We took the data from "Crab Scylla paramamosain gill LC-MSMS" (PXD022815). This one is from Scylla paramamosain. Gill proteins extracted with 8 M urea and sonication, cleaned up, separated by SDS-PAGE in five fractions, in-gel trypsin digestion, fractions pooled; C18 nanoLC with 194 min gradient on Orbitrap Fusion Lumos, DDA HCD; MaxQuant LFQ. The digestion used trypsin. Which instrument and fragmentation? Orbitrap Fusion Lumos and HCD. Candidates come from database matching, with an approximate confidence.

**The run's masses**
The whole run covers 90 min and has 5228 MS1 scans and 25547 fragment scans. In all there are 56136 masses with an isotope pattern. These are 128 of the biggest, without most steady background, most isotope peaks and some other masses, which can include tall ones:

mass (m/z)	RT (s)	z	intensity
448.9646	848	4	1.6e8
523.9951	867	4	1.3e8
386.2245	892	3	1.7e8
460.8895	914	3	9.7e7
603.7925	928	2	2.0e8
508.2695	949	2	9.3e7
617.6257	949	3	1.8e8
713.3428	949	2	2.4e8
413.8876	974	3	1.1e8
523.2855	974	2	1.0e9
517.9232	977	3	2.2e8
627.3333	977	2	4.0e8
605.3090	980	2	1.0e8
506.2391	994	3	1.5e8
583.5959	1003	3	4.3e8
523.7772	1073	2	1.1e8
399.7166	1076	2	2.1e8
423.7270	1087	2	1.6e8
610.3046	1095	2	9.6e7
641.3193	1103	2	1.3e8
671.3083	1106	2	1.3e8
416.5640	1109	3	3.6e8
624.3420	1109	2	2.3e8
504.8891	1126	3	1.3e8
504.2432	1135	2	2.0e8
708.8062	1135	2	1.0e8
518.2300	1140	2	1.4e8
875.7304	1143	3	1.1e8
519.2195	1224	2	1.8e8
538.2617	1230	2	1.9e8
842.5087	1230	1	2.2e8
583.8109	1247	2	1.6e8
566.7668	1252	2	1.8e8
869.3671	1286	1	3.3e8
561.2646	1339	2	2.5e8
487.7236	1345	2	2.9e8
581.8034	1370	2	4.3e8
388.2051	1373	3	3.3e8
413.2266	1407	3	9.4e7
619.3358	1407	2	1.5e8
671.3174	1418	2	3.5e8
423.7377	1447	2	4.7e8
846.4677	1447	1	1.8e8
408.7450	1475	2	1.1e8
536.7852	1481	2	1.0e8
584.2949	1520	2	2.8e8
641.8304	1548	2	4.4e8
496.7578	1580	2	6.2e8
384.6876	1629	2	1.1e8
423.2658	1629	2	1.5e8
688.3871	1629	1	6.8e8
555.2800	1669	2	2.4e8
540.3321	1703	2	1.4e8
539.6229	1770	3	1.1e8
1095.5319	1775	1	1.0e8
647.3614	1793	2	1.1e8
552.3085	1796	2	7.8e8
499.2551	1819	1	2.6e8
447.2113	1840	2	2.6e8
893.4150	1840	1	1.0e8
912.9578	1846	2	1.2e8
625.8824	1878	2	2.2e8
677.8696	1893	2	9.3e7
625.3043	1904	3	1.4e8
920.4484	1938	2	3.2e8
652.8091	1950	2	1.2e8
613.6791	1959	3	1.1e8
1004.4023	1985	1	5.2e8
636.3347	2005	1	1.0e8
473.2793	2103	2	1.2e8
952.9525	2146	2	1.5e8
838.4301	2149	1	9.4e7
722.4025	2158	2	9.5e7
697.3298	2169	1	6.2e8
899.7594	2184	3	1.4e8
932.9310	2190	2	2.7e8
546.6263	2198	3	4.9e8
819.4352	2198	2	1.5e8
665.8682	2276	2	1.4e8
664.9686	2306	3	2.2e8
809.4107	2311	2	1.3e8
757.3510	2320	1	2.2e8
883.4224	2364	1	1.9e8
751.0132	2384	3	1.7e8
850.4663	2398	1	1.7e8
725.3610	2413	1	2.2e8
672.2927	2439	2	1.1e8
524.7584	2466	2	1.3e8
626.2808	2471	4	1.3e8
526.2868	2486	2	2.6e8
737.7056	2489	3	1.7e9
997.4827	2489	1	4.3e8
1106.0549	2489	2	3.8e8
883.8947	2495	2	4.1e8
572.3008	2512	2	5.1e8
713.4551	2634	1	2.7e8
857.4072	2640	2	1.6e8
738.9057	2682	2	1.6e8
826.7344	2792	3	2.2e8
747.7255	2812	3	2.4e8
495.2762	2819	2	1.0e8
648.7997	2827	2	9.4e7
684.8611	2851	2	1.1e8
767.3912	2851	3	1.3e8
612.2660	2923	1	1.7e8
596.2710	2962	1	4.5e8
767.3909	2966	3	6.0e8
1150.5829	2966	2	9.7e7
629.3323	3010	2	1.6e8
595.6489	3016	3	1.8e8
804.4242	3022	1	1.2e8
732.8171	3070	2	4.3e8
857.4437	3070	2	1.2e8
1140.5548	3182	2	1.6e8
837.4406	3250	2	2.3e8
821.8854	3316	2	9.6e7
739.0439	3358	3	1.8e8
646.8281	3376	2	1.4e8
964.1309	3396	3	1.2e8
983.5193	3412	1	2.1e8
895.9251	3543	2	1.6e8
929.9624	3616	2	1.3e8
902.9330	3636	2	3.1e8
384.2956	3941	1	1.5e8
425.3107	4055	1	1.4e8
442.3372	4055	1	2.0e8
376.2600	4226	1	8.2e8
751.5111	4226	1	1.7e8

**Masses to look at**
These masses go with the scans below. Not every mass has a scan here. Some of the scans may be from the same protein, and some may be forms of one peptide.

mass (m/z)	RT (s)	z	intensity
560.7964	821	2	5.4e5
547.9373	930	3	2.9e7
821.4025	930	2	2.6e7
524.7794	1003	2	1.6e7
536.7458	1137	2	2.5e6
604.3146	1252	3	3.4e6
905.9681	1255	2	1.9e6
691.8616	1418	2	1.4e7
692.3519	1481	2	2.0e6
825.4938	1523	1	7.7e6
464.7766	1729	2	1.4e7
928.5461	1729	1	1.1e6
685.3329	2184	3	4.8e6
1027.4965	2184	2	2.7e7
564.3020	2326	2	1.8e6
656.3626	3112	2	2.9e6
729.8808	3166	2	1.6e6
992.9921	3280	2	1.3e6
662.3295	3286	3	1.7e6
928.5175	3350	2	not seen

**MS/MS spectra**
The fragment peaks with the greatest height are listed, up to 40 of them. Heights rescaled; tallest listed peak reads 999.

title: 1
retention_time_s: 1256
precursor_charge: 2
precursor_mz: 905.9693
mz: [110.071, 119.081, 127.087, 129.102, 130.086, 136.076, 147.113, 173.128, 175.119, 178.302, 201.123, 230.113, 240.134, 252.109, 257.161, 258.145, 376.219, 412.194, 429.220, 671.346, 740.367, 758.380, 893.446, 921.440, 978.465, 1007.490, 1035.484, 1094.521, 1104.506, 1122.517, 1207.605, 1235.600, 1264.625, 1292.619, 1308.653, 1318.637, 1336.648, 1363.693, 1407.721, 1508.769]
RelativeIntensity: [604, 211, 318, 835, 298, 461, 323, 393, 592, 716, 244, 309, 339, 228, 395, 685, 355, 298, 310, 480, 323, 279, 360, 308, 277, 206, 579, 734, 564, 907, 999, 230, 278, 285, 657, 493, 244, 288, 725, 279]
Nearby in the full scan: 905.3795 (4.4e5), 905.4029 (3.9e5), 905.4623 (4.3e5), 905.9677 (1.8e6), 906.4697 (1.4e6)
Ion assignments: y(1) +K = 147.113, y(3) +TQ = 376.219, b(4) = 429.220, b(6) +LE = 671.346, b(7) +S = 758.380, b(8) +Y = 921.440, b(9) +G = 978.465, b(10) +G = 1035.484, b(11) +S = 1122.517, b(12) +L = 1235.600, b(13) +T = 1336.648, y(1)-H2O = 129.102, y(1)-NH3 = 130.086, y(2)-H2O = 257.161, y(2)-NH3 = 258.145, b(4)-NH3 = 412.194, b(7)-H2O = 740.367, b(11)-H2O = 1104.506, b(13)-H2O = 1318.637, a(8) = 893.446, a(10) = 1007.490, a(11) = 1094.521, a(12) = 1207.605, a(13) = 1308.653, int(SL-CO) = 173.128, int(SL) = 201.123, int(TQ) = 230.113, imm(Y) = 136.076
ID: TGNRLESYGGSLTVTQK
Conf.: 99%

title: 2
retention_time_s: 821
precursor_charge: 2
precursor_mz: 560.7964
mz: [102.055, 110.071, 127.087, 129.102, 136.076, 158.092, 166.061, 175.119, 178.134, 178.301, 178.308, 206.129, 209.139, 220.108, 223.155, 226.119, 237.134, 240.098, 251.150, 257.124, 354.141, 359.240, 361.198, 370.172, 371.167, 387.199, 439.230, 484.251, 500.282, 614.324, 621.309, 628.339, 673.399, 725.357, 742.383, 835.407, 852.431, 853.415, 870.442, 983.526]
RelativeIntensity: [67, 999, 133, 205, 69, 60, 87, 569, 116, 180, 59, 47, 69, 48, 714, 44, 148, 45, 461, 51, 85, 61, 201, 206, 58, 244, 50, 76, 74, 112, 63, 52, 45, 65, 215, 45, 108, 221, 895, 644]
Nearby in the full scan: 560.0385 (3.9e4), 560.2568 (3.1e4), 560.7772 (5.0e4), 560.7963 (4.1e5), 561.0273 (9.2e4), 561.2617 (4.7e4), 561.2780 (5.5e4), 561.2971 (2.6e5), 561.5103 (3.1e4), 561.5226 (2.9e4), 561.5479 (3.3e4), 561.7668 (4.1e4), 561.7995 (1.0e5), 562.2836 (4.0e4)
Ion assignments: y(1) +R = 175.119, y(3) +PD = 387.199, y(4) +I = 500.282, y(5) +N = 614.324, y(6) +Q = 742.383, y(7) +Q = 870.442, y(8) +L = 983.526, b(2) +HL = 251.150, b(5) +QQN = 621.309, y(1)-NH3 = 158.092, y(3)-NH3 = 370.172, y(6)-NH3 = 725.357, y(7)-H2O = 852.431, y(7)-NH3 = 853.415, b(3)-H2O = 361.198, a(2) = 223.155, int(QQ) = 257.124, int(QQN) = 371.167, int(LQQN) = 484.251, imm(H) = 110.071
ID: HLQQNIPDR
Conf.: 99%

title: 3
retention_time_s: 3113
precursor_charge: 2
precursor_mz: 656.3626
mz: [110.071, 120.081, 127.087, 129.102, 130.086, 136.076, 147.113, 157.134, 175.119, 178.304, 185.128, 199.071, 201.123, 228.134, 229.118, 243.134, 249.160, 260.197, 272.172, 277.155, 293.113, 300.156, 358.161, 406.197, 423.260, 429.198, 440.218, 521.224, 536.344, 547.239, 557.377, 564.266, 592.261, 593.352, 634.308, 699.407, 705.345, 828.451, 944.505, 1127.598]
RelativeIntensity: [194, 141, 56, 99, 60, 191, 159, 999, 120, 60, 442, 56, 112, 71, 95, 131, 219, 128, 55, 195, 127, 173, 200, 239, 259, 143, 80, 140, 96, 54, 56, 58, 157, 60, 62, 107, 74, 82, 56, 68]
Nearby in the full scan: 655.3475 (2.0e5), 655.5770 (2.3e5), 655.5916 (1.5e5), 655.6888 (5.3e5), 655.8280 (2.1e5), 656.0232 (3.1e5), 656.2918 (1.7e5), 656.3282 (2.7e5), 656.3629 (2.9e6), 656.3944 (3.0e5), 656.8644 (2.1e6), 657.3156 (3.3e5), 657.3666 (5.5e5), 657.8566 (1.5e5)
Ion assignments: y(1) +K = 147.113, y(2) +I = 260.197, y(3) +Y = 423.260, y(4) +I = 536.344, y(5) +Y = 699.407, y(6) +E = 828.451, y(9) +ADL = 1127.598, b(2) +AL = 185.128, y(1)-H2O = 129.102, y(1)-NH3 = 130.086, a(2) = 157.134, int(DL-CO) = 201.123, int(DL) = 229.118, int(LE) = 243.134, int(YI-CO) = 249.160, int(YI) = 277.155, int(EY) = 293.113, int(LAD) = 300.156, int(DLE) = 358.161, int(LEY) = 406.197, int(ADLE) = 429.198, int(YIY) = 440.218, int(DLEY) = 521.224, imm(Y) = 136.076
ID: ALADLEYIYIK
Conf.: 99%

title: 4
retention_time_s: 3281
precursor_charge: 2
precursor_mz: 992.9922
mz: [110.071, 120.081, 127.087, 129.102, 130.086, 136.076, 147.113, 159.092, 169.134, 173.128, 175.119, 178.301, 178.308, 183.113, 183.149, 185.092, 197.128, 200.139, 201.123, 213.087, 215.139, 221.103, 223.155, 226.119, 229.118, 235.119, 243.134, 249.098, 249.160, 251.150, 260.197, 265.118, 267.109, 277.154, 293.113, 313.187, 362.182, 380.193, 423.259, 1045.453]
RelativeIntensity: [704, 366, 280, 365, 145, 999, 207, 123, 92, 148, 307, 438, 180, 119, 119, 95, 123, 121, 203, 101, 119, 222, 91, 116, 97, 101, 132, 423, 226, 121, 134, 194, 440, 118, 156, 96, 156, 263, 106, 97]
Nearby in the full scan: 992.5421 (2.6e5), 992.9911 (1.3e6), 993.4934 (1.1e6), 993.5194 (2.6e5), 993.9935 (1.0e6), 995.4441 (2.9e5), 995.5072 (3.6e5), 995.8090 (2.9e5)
Compared with scan 3, the neutral mass is about 673.26 Da heavier. The peaks in common include scan 3's y(1), y(2) and y(3).
Ion assignments: y(1) +K = 147.113, y(2) +I = 260.197, y(3) +Y = 423.259, b(2) +EH = 267.109, b(3) +L = 380.193, y(1)-H2O = 129.102, y(1)-NH3 = 130.086, b(2)-H2O = 249.098, b(3)-H2O = 362.182, int(DL-CO) = 201.123, int(LE-CO) = 215.139, int(HL-CO) = 223.155, int(DL) = 229.118, int(LE) = 243.134, int(YI-CO) = 249.160, int(HL) = 251.150, int(EY-CO) = 265.118, int(YI) = 277.154, int(EY) = 293.113, imm(H) = 110.071, imm(Y) = 136.076
ID: EHLM[+15.9949]M[+15.9949]ALADLEYIYIK
Conf.: 90%

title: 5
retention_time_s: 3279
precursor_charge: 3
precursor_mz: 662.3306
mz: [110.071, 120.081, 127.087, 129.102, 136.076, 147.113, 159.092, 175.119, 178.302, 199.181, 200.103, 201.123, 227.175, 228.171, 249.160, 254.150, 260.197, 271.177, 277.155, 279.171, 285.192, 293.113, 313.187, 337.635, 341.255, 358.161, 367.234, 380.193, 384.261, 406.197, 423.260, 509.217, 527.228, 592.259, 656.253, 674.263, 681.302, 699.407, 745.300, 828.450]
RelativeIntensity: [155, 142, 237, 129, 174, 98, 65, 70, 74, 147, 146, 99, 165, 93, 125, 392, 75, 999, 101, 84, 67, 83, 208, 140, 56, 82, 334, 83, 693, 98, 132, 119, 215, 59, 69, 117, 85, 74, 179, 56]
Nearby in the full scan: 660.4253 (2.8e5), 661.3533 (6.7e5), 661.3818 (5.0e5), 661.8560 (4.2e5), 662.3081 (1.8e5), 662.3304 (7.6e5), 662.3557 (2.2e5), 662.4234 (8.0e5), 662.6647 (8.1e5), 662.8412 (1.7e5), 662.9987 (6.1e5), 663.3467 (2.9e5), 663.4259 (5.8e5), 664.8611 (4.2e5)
The same neutral mass as scan 4, in a different charge state and at about the same time. Recurring here: that scan's b(3), y(1), y(2) and y(3).
Ion assignments: y(1) +K = 147.113, y(2) +I = 260.197, y(3) +Y = 423.260, y(5) +YI = 699.407, y(6) +E = 828.450, b(3) +EHL = 380.193, b(4) +M[+15.9949] = 527.228, b(5) +M[+15.9949] = 674.263, b(5)++ = 337.635, b(6) +A = 745.300, y(1)-H2O = 129.102, b(4)-H2O = 509.217, b(5)-H2O = 656.253, b(6)-CH4SO = 681.302, int(DLE) = 358.161, int(LEY) = 406.197, imm(H) = 110.071, imm(Y) = 136.076
ID: EHLM[+15.9949]M[+15.9949]ALADLEYIYIK
Conf.: 99%

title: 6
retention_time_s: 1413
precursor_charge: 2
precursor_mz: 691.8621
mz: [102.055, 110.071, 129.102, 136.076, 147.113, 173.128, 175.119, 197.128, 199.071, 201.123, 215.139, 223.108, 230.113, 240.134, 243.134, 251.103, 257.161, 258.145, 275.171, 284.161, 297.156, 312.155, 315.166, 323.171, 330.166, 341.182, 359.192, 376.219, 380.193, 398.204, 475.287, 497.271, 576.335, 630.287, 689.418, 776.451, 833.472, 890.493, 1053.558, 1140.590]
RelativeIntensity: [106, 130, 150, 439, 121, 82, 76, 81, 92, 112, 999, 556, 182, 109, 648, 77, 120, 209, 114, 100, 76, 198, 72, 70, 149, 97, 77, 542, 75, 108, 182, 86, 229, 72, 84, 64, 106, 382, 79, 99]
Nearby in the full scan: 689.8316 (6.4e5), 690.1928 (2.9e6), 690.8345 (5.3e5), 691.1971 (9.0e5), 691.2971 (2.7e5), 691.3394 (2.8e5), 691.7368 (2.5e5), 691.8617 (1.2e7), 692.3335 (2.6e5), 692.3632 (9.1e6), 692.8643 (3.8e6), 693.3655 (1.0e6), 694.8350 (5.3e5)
Compared with scan 1, this peptide measures about 428.21 Da lighter. Shared peaks include that scan's y(1) and y(3). Moved by the same mass: that scan's b(6) to 243.134 (b(2) here), b(7) to 330.166 (b(3) here).
Ion assignments: y(1) +K = 147.113, y(2) +Q = 275.171, y(3) +T = 376.219, y(4) +V = 475.287, y(5) +T = 576.335, y(6) +L = 689.418, y(7) +S = 776.451, y(8) +G = 833.472, y(9) +G = 890.493, y(10) +Y = 1053.558, y(11) +S = 1140.590, b(2) +LE = 243.134, b(3) +S = 330.166, y(1)-H2O = 129.102, y(2)-H2O = 257.161, y(2)-NH3 = 258.145, y(3)-NH3 = 359.192, b(3)-H2O = 312.155, a(2) = 215.139, int(SL-CO) = 173.128, int(SL) = 201.123, int(SY-CO) = 223.108, int(TQ) = 230.113, int(SY) = 251.103, int(GGSL) = 315.166, imm(E) = 102.055, imm(Y) = 136.076
ID: LESYGGSLTVTQK
Conf.: 99%

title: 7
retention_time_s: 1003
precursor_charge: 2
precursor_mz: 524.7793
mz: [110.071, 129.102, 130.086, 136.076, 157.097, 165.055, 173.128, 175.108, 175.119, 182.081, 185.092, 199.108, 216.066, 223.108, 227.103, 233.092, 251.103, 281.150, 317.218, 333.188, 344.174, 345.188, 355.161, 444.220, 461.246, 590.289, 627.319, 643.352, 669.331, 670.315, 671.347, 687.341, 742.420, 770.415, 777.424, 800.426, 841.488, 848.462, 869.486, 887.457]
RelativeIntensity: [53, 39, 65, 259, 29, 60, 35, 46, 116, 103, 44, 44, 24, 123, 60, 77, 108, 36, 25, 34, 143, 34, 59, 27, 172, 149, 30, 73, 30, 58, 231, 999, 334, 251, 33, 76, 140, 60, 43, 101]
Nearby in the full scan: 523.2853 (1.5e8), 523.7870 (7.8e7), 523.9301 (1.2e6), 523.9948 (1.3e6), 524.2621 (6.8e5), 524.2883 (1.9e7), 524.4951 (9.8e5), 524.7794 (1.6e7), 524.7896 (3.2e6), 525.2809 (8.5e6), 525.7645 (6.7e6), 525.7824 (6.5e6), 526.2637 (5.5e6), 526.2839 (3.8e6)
Ion assignments: y(3) +GLK = 317.218, y(1)-H2O = 129.102, y(1)-NH3 = 130.086, b(2)-H2O = 185.092, a(2) = 175.108
ID: TTATEEVGLK
Conf.: 55%
Alternatives: SPSKSRSGSR - 5%
The fragments do not clearly separate these candidates.

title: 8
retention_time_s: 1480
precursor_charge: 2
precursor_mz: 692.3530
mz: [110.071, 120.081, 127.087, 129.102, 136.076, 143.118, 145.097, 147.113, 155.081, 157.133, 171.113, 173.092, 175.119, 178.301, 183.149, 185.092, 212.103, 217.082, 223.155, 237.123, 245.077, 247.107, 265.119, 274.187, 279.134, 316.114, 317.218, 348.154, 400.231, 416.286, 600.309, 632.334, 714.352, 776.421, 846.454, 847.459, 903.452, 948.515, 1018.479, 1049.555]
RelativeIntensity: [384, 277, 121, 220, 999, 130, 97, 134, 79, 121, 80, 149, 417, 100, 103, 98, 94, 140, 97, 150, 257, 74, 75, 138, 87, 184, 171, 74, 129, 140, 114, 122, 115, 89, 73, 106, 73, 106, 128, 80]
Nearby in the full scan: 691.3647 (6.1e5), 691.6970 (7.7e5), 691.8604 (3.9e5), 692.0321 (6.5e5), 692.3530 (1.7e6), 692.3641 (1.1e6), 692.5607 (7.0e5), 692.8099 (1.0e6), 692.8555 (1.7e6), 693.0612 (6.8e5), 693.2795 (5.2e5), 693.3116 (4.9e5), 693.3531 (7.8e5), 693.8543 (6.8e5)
Ion assignments: y(1) +K = 147.113, y(3) +GL = 317.218, y(4) +V = 416.286, y(8) = 846.454, b(2) +AT = 173.092, y(1)-H2O = 129.102, b(2)-H2O = 155.081, a(2) = 145.097, imm(Y) = 136.076
ID: ATYTTATEEVGLK
Conf.: 90%

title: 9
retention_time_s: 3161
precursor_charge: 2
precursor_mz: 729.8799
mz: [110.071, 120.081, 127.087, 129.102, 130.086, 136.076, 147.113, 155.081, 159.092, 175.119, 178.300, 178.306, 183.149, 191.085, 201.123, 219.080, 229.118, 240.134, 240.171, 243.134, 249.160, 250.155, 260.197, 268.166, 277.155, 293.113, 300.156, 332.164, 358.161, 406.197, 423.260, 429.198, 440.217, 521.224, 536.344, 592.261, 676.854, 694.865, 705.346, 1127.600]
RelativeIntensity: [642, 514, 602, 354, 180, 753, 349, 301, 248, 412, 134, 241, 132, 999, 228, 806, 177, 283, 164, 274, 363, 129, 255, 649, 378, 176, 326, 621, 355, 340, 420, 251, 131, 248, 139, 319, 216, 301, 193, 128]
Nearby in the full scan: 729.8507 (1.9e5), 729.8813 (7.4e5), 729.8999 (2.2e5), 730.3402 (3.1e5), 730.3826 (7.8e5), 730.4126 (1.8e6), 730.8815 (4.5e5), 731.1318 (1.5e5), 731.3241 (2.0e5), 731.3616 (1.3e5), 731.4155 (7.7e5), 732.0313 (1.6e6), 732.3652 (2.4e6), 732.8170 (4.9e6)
Against scan 4, the neutral mass is about 526.22 Da lighter. The peaks in common include that scan's y(1), y(2) and y(3).
Ion assignments: y(1) +K = 147.113, y(2) +I = 260.197, y(3) +Y = 423.260, y(4) +I = 536.344, y(9) = 1127.600, b(2) +M[+15.9949]A = 219.080, b(3) +L = 332.164, y(1)-H2O = 129.102, y(1)-NH3 = 130.086, b(2)-CH4SO = 155.081, b(3)-CH4SO = 268.166, a(2) = 191.085, int(LAD) = 300.156, int(DLE) = 358.161, int(LEY) = 406.197, int(ADLE) = 429.198, int(YIY) = 440.217, int(DLEY) = 521.224, imm(Y) = 136.076
ID: M[+15.9949]ALADLEYIYIK
Conf.: 99%

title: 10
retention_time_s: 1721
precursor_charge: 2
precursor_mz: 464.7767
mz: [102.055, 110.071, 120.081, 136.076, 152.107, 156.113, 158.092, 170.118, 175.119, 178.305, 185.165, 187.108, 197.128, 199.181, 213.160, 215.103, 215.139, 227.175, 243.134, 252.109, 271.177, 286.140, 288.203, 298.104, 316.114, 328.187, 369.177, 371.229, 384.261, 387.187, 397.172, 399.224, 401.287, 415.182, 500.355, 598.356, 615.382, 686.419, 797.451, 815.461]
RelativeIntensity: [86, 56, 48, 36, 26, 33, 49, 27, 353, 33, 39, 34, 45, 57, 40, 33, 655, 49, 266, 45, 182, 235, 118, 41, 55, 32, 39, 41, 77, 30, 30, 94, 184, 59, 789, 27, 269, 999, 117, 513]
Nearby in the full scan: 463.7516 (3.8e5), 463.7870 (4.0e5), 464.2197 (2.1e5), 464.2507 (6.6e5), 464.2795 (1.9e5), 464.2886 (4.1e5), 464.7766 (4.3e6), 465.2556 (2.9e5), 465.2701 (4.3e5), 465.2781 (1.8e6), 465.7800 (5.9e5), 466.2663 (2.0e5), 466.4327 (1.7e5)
Ion assignments: y(1) +R = 175.119, y(2) +I = 288.203, y(3) +I = 401.287, y(4) +V = 500.355, y(5) +D = 615.382, y(6) +A = 686.419, y(7) +E = 815.461, b(2) +LE = 243.134, y(1)-NH3 = 158.092, y(2)-NH3 = 271.177, y(3)-NH3 = 384.261, y(5)-NH3 = 598.356, y(7)-H2O = 797.451, a(2) = 215.139, int(VI-CO) = 185.165, int(DV-CO) = 187.108, int(II-CO) = 199.181, int(VI) = 213.160, int(DV) = 215.103, int(II) = 227.175, int(ADV) = 286.140, int(EAD-H2O) = 298.104, int(EAD) = 316.114, int(DVI) = 328.187, int(ADVI) = 399.224, int(EADV) = 415.182, imm(E) = 102.055
ID: LEADVIIR
Conf.: 99%

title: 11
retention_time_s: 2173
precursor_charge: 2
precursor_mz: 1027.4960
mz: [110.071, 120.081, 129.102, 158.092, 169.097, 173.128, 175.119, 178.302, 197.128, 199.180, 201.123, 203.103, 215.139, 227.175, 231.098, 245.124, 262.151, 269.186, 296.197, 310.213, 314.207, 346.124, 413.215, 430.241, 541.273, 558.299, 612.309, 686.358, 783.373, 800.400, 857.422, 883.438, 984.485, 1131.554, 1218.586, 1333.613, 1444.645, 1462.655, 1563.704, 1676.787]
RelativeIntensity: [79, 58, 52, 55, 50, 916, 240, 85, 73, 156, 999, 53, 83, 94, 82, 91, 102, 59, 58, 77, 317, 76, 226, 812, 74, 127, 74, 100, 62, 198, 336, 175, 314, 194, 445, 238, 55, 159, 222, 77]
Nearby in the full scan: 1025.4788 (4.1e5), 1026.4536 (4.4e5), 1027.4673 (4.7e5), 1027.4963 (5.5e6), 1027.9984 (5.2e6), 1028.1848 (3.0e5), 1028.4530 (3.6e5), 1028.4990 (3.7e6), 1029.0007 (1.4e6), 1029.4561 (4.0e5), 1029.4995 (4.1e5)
Ion assignments: y(1) +R = 175.119, y(2) +S = 262.151, y(4) +PA = 430.241, y(5) +Q = 558.299, y(6) +Q = 686.358, y(7) +N = 800.400, b(2) +TV = 201.123, b(3) +L = 314.207, y(1)-NH3 = 158.092, y(2)-NH3 = 245.124, y(4)-NH3 = 413.215, y(5)-NH3 = 541.273, y(7)-NH3 = 783.373, y(8)-CH4SO = 883.438, y(9)-CH4SO = 984.485, y(10)-CH4SO = 1131.554, y(11)-CH4SO = 1218.586, y(12)-CH4SO = 1333.613, y(13)-CH4SO = 1462.655, y(14)-CH4SO = 1563.704, y(15)-CH4SO = 1676.787, b(3)-H2O = 296.197, a(2) = 173.128, int(PA) = 169.097, int(LT-H2O) = 197.128, int(LL-CO) = 199.180, int(TE-CO) = 203.103, int(LT) = 215.139, int(LL) = 227.175, int(TE) = 231.098, int(TED) = 346.124, imm(F) = 120.081
ID: TVLLTEDSFTM[+15.9949]NQQPASR
Conf.: 90%

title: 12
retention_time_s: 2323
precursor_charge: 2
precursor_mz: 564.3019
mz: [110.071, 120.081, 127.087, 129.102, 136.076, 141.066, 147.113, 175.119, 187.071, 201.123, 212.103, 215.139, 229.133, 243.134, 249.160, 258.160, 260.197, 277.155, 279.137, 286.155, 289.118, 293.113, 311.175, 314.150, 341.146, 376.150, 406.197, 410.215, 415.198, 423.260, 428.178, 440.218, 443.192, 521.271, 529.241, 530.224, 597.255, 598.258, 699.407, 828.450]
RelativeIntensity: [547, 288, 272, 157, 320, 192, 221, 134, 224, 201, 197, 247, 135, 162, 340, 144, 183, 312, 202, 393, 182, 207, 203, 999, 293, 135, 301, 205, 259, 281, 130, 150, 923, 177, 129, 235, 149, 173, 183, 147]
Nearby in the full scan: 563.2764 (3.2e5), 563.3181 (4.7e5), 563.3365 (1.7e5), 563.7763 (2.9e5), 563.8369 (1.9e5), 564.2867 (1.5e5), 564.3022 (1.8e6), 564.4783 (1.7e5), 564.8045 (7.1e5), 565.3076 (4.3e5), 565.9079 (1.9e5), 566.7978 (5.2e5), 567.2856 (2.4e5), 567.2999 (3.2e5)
Against scan 3, this peptide measures about 184.12 Da lighter. Recurring here: that scan's y(1), y(2), y(3), y(5) and y(6).
Ion assignments: y(1) +K = 147.113, y(2) +I = 260.197, y(3) +Y = 423.260, y(5) +YI = 699.407, y(6) +E = 828.450, b(2) +AD = 187.071, y(1)-H2O = 129.102, imm(Y) = 136.076
ID: ADLEYIYIK
Conf.: 99%

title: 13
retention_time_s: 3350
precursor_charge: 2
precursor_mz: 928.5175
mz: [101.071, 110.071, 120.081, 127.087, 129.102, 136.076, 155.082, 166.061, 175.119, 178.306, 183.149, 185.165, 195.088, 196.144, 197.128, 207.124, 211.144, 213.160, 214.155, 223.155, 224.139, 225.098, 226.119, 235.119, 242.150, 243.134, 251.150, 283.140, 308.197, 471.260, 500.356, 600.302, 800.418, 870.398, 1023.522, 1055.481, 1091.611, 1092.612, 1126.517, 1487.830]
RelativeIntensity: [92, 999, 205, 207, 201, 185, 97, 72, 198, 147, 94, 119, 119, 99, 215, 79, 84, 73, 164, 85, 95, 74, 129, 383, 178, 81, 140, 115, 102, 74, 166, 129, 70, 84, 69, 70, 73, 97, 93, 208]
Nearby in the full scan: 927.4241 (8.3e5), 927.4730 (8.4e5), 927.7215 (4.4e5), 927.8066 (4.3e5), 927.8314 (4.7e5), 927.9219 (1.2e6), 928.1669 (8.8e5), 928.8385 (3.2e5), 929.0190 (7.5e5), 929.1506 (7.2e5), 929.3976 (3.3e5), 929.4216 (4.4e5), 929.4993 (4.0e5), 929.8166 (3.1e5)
Ion assignments: y(1) +R = 175.119, y(4) +VII = 500.356, y(9) = 1091.611, b(2) +QI = 242.150, b(2)-H2O = 224.139, a(1) = 101.071, a(2) = 214.155, imm(Y) = 136.076, y(9) iso1 = 1092.612
ID: QIQPGAGIYLEADVIIR
Conf.: 60%

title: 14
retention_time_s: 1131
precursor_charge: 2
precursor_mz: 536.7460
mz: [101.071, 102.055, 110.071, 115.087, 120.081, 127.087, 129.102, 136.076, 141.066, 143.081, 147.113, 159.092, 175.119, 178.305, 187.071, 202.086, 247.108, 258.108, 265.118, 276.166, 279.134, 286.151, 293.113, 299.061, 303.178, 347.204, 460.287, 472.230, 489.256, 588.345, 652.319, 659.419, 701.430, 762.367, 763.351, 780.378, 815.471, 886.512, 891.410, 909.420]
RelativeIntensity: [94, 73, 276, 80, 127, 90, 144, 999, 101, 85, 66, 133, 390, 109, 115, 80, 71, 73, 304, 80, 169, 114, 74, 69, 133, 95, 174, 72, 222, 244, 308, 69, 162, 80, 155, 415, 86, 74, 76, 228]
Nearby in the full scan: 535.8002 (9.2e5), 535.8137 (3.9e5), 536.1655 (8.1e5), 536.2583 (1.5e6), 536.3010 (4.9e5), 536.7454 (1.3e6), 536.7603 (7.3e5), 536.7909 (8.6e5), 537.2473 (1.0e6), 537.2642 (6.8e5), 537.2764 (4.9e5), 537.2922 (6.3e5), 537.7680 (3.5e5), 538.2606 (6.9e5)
Ion assignments: y(1) +R = 175.119, y(2) +Q = 303.178, y(3) +W = 489.256, y(4) +Y = 652.319, y(5) +Q = 780.378, y(6) +E = 909.420, b(2) +YE = 293.113, y(2)-NH3 = 286.151, y(3)-NH3 = 472.230, y(5)-NH3 = 763.351, y(6)-H2O = 891.410, a(2) = 265.118, int(EQ) = 258.108, imm(Q) = 101.071, imm(E) = 102.055, imm(Y) = 136.076, imm(W) = 159.092
ID: YEQYWQR
Conf.: 99%

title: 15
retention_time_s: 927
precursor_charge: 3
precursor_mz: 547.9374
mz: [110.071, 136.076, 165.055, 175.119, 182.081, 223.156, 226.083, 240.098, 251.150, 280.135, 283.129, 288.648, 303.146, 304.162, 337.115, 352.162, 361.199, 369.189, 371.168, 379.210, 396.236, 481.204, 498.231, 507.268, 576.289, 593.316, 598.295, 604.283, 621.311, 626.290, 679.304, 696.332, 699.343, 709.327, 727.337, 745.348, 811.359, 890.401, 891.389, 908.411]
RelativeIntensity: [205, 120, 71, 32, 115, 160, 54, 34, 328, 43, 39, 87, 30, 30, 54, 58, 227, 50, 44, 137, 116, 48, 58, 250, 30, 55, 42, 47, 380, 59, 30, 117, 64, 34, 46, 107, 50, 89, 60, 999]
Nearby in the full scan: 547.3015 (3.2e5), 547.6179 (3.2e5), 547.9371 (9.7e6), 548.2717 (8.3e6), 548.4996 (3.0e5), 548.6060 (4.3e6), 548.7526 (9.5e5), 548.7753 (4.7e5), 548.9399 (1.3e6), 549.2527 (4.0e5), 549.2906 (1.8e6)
Relative to scan 2, the neutral mass is about 521.21 Da heavier. Recurring here: scan 2's b(2) and b(5). Shifted by that mass: that scan's y(1) to 696.332 (y(5) here), y(3) to 908.411 (y(7) here).
Ion assignments: y(1) +Y = 182.081, y(2) +T = 283.129, y(5) +REQ = 696.332, y(6) +D = 811.359, y(7) +P = 908.411, b(2) +HL = 251.150, b(3) +Q = 379.210, b(4) +Q = 507.268, b(5) +N = 621.311, y(5)-NH3 = 679.304, y(7)-H2O = 890.401, y(7)-NH3 = 891.389, b(3)-H2O = 361.199, b(5)-NH3 = 604.283, a(2) = 223.156, a(5) = 593.316, int(PDR) = 369.189, int(QQN) = 371.168, int(PDRE) = 498.231, int(PDREQ) = 626.290, int(PDREQT) = 727.337, imm(H) = 110.071, imm(Y) = 136.076
ID: HLQQNIPDREQTY
Conf.: 99%

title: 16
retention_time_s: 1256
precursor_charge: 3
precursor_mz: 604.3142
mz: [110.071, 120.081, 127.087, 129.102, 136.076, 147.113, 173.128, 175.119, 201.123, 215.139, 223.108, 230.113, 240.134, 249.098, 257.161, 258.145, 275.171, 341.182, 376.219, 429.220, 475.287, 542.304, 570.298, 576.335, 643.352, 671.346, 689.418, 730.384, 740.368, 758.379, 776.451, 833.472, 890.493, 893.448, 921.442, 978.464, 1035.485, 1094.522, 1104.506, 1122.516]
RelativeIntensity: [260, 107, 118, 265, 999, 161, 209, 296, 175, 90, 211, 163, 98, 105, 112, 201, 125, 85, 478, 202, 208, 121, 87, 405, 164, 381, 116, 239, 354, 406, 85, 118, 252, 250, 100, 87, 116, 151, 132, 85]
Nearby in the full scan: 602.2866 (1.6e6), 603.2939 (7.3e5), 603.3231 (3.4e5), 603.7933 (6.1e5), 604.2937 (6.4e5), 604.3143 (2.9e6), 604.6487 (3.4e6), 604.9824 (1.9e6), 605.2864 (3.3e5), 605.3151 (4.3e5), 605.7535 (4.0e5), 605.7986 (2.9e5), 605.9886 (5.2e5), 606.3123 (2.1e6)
Same neutral mass as scan 1, in a different charge state and at about the same time. The peaks in common include scan 1's b(6), b(7), b(8), b(9), b(10), b(11), y(1) and y(3).
Ion assignments: y(1) +K = 147.113, y(2) +Q = 275.171, y(3) +T = 376.219, y(4) +V = 475.287, y(5) +T = 576.335, y(6) +L = 689.418, y(7) +S = 776.451, y(8) +G = 833.472, y(9) +G = 890.493, b(4) = 429.220, b(5) +L = 542.304, b(6) +E = 671.346, b(7) +S = 758.379, b(8) +Y = 921.442, b(9) +G = 978.464, b(10) +G = 1035.485, b(11) +S = 1122.516, y(1)-H2O = 129.102, y(2)-H2O = 257.161, y(2)-NH3 = 258.145, b(7)-H2O = 740.368, b(11)-H2O = 1104.506, a(6) = 643.352, a(7) = 730.384, a(8) = 893.448, a(11) = 1094.522, int(SL-CO) = 173.128, int(SL) = 201.123, int(LT) = 215.139, int(TQ) = 230.113, imm(Y) = 136.076
ID: TGNRLESYGGSLTVTQK
Conf.: 99%

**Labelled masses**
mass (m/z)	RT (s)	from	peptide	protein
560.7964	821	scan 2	HLQQNIPDR	Basement membrane-specific heparan sulfate proteoglycan core protein (A0AAW0UMJ9)
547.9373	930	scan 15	HLQQNIPDREQTY	Basement membrane-specific heparan sulfate proteoglycan core protein (A0AAW0UMJ9)
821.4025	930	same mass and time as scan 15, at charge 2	HLQQNIPDREQTY	Basement membrane-specific heparan sulfate proteoglycan core protein (A0AAW0UMJ9)
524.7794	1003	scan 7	TTATEEVGLK (uncertain)	Basement membrane-specific heparan sulfate proteoglycan core protein (A0AAW0UMJ9), if the peptide is right
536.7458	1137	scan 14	YEQYWQR	Basement membrane-specific heparan sulfate proteoglycan core protein (A0AAW0UMJ9)
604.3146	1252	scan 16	TGNRLESYGGSLTVTQK	Basement membrane-specific heparan sulfate proteoglycan core protein (A0AAW0UMJ9)
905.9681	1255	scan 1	TGNRLESYGGSLTVTQK	Basement membrane-specific heparan sulfate proteoglycan core protein (A0AAW0UMJ9)
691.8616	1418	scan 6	LESYGGSLTVTQK	Basement membrane-specific heparan sulfate proteoglycan core protein (A0AAW0UMJ9)
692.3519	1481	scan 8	ATYTTATEEVGLK	Basement membrane-specific heparan sulfate proteoglycan core protein (A0AAW0UMJ9)
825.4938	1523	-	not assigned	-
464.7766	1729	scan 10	LEADVIIR	Basement membrane-specific heparan sulfate proteoglycan core protein (A0AAW0UMJ9)
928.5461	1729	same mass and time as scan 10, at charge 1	LEADVIIR	Basement membrane-specific heparan sulfate proteoglycan core protein (A0AAW0UMJ9)
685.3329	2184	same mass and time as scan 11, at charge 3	TVLLTEDSFTM[+15.9949]NQQPASR	Basement membrane-specific heparan sulfate proteoglycan core protein (A0AAW0UMJ9)
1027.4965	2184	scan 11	TVLLTEDSFTM[+15.9949]NQQPASR	Basement membrane-specific heparan sulfate proteoglycan core protein (A0AAW0UMJ9)
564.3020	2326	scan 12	ADLEYIYIK	Basement membrane-specific heparan sulfate proteoglycan core protein (A0AAW0UMJ9)
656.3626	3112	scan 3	ALADLEYIYIK	Basement membrane-specific heparan sulfate proteoglycan core protein (A0AAW0UMJ9)
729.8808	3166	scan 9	M[+15.9949]ALADLEYIYIK	Basement membrane-specific heparan sulfate proteoglycan core protein (A0AAW0UMJ9)
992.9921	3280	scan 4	EHLM[+15.9949]M[+15.9949]ALADLEYIYIK	Basement membrane-specific heparan sulfate proteoglycan core protein (A0AAW0UMJ9)
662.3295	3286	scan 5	EHLM[+15.9949]M[+15.9949]ALADLEYIYIK	Basement membrane-specific heparan sulfate proteoglycan core protein (A0AAW0UMJ9)
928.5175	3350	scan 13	QIQPGAGIYLEADVIIR (uncertain)	Basement membrane-specific heparan sulfate proteoglycan core protein (A0AAW0UMJ9), if the peptide is right

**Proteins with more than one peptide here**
- Scans 1, 2, 3, 4, 5, 6, 8, 9, 10, 11, 12, 14, 15 and 16: 12 peptides of Basement membrane-specific heparan sulfate proteoglycan core protein (O3P69_003490, A0AAW0UMJ9). These scans cover residues 537-543, 552-580, 810-826, 837-844 and 858-888 of its 2735 residues. Scans 7 and 13 may belong here too.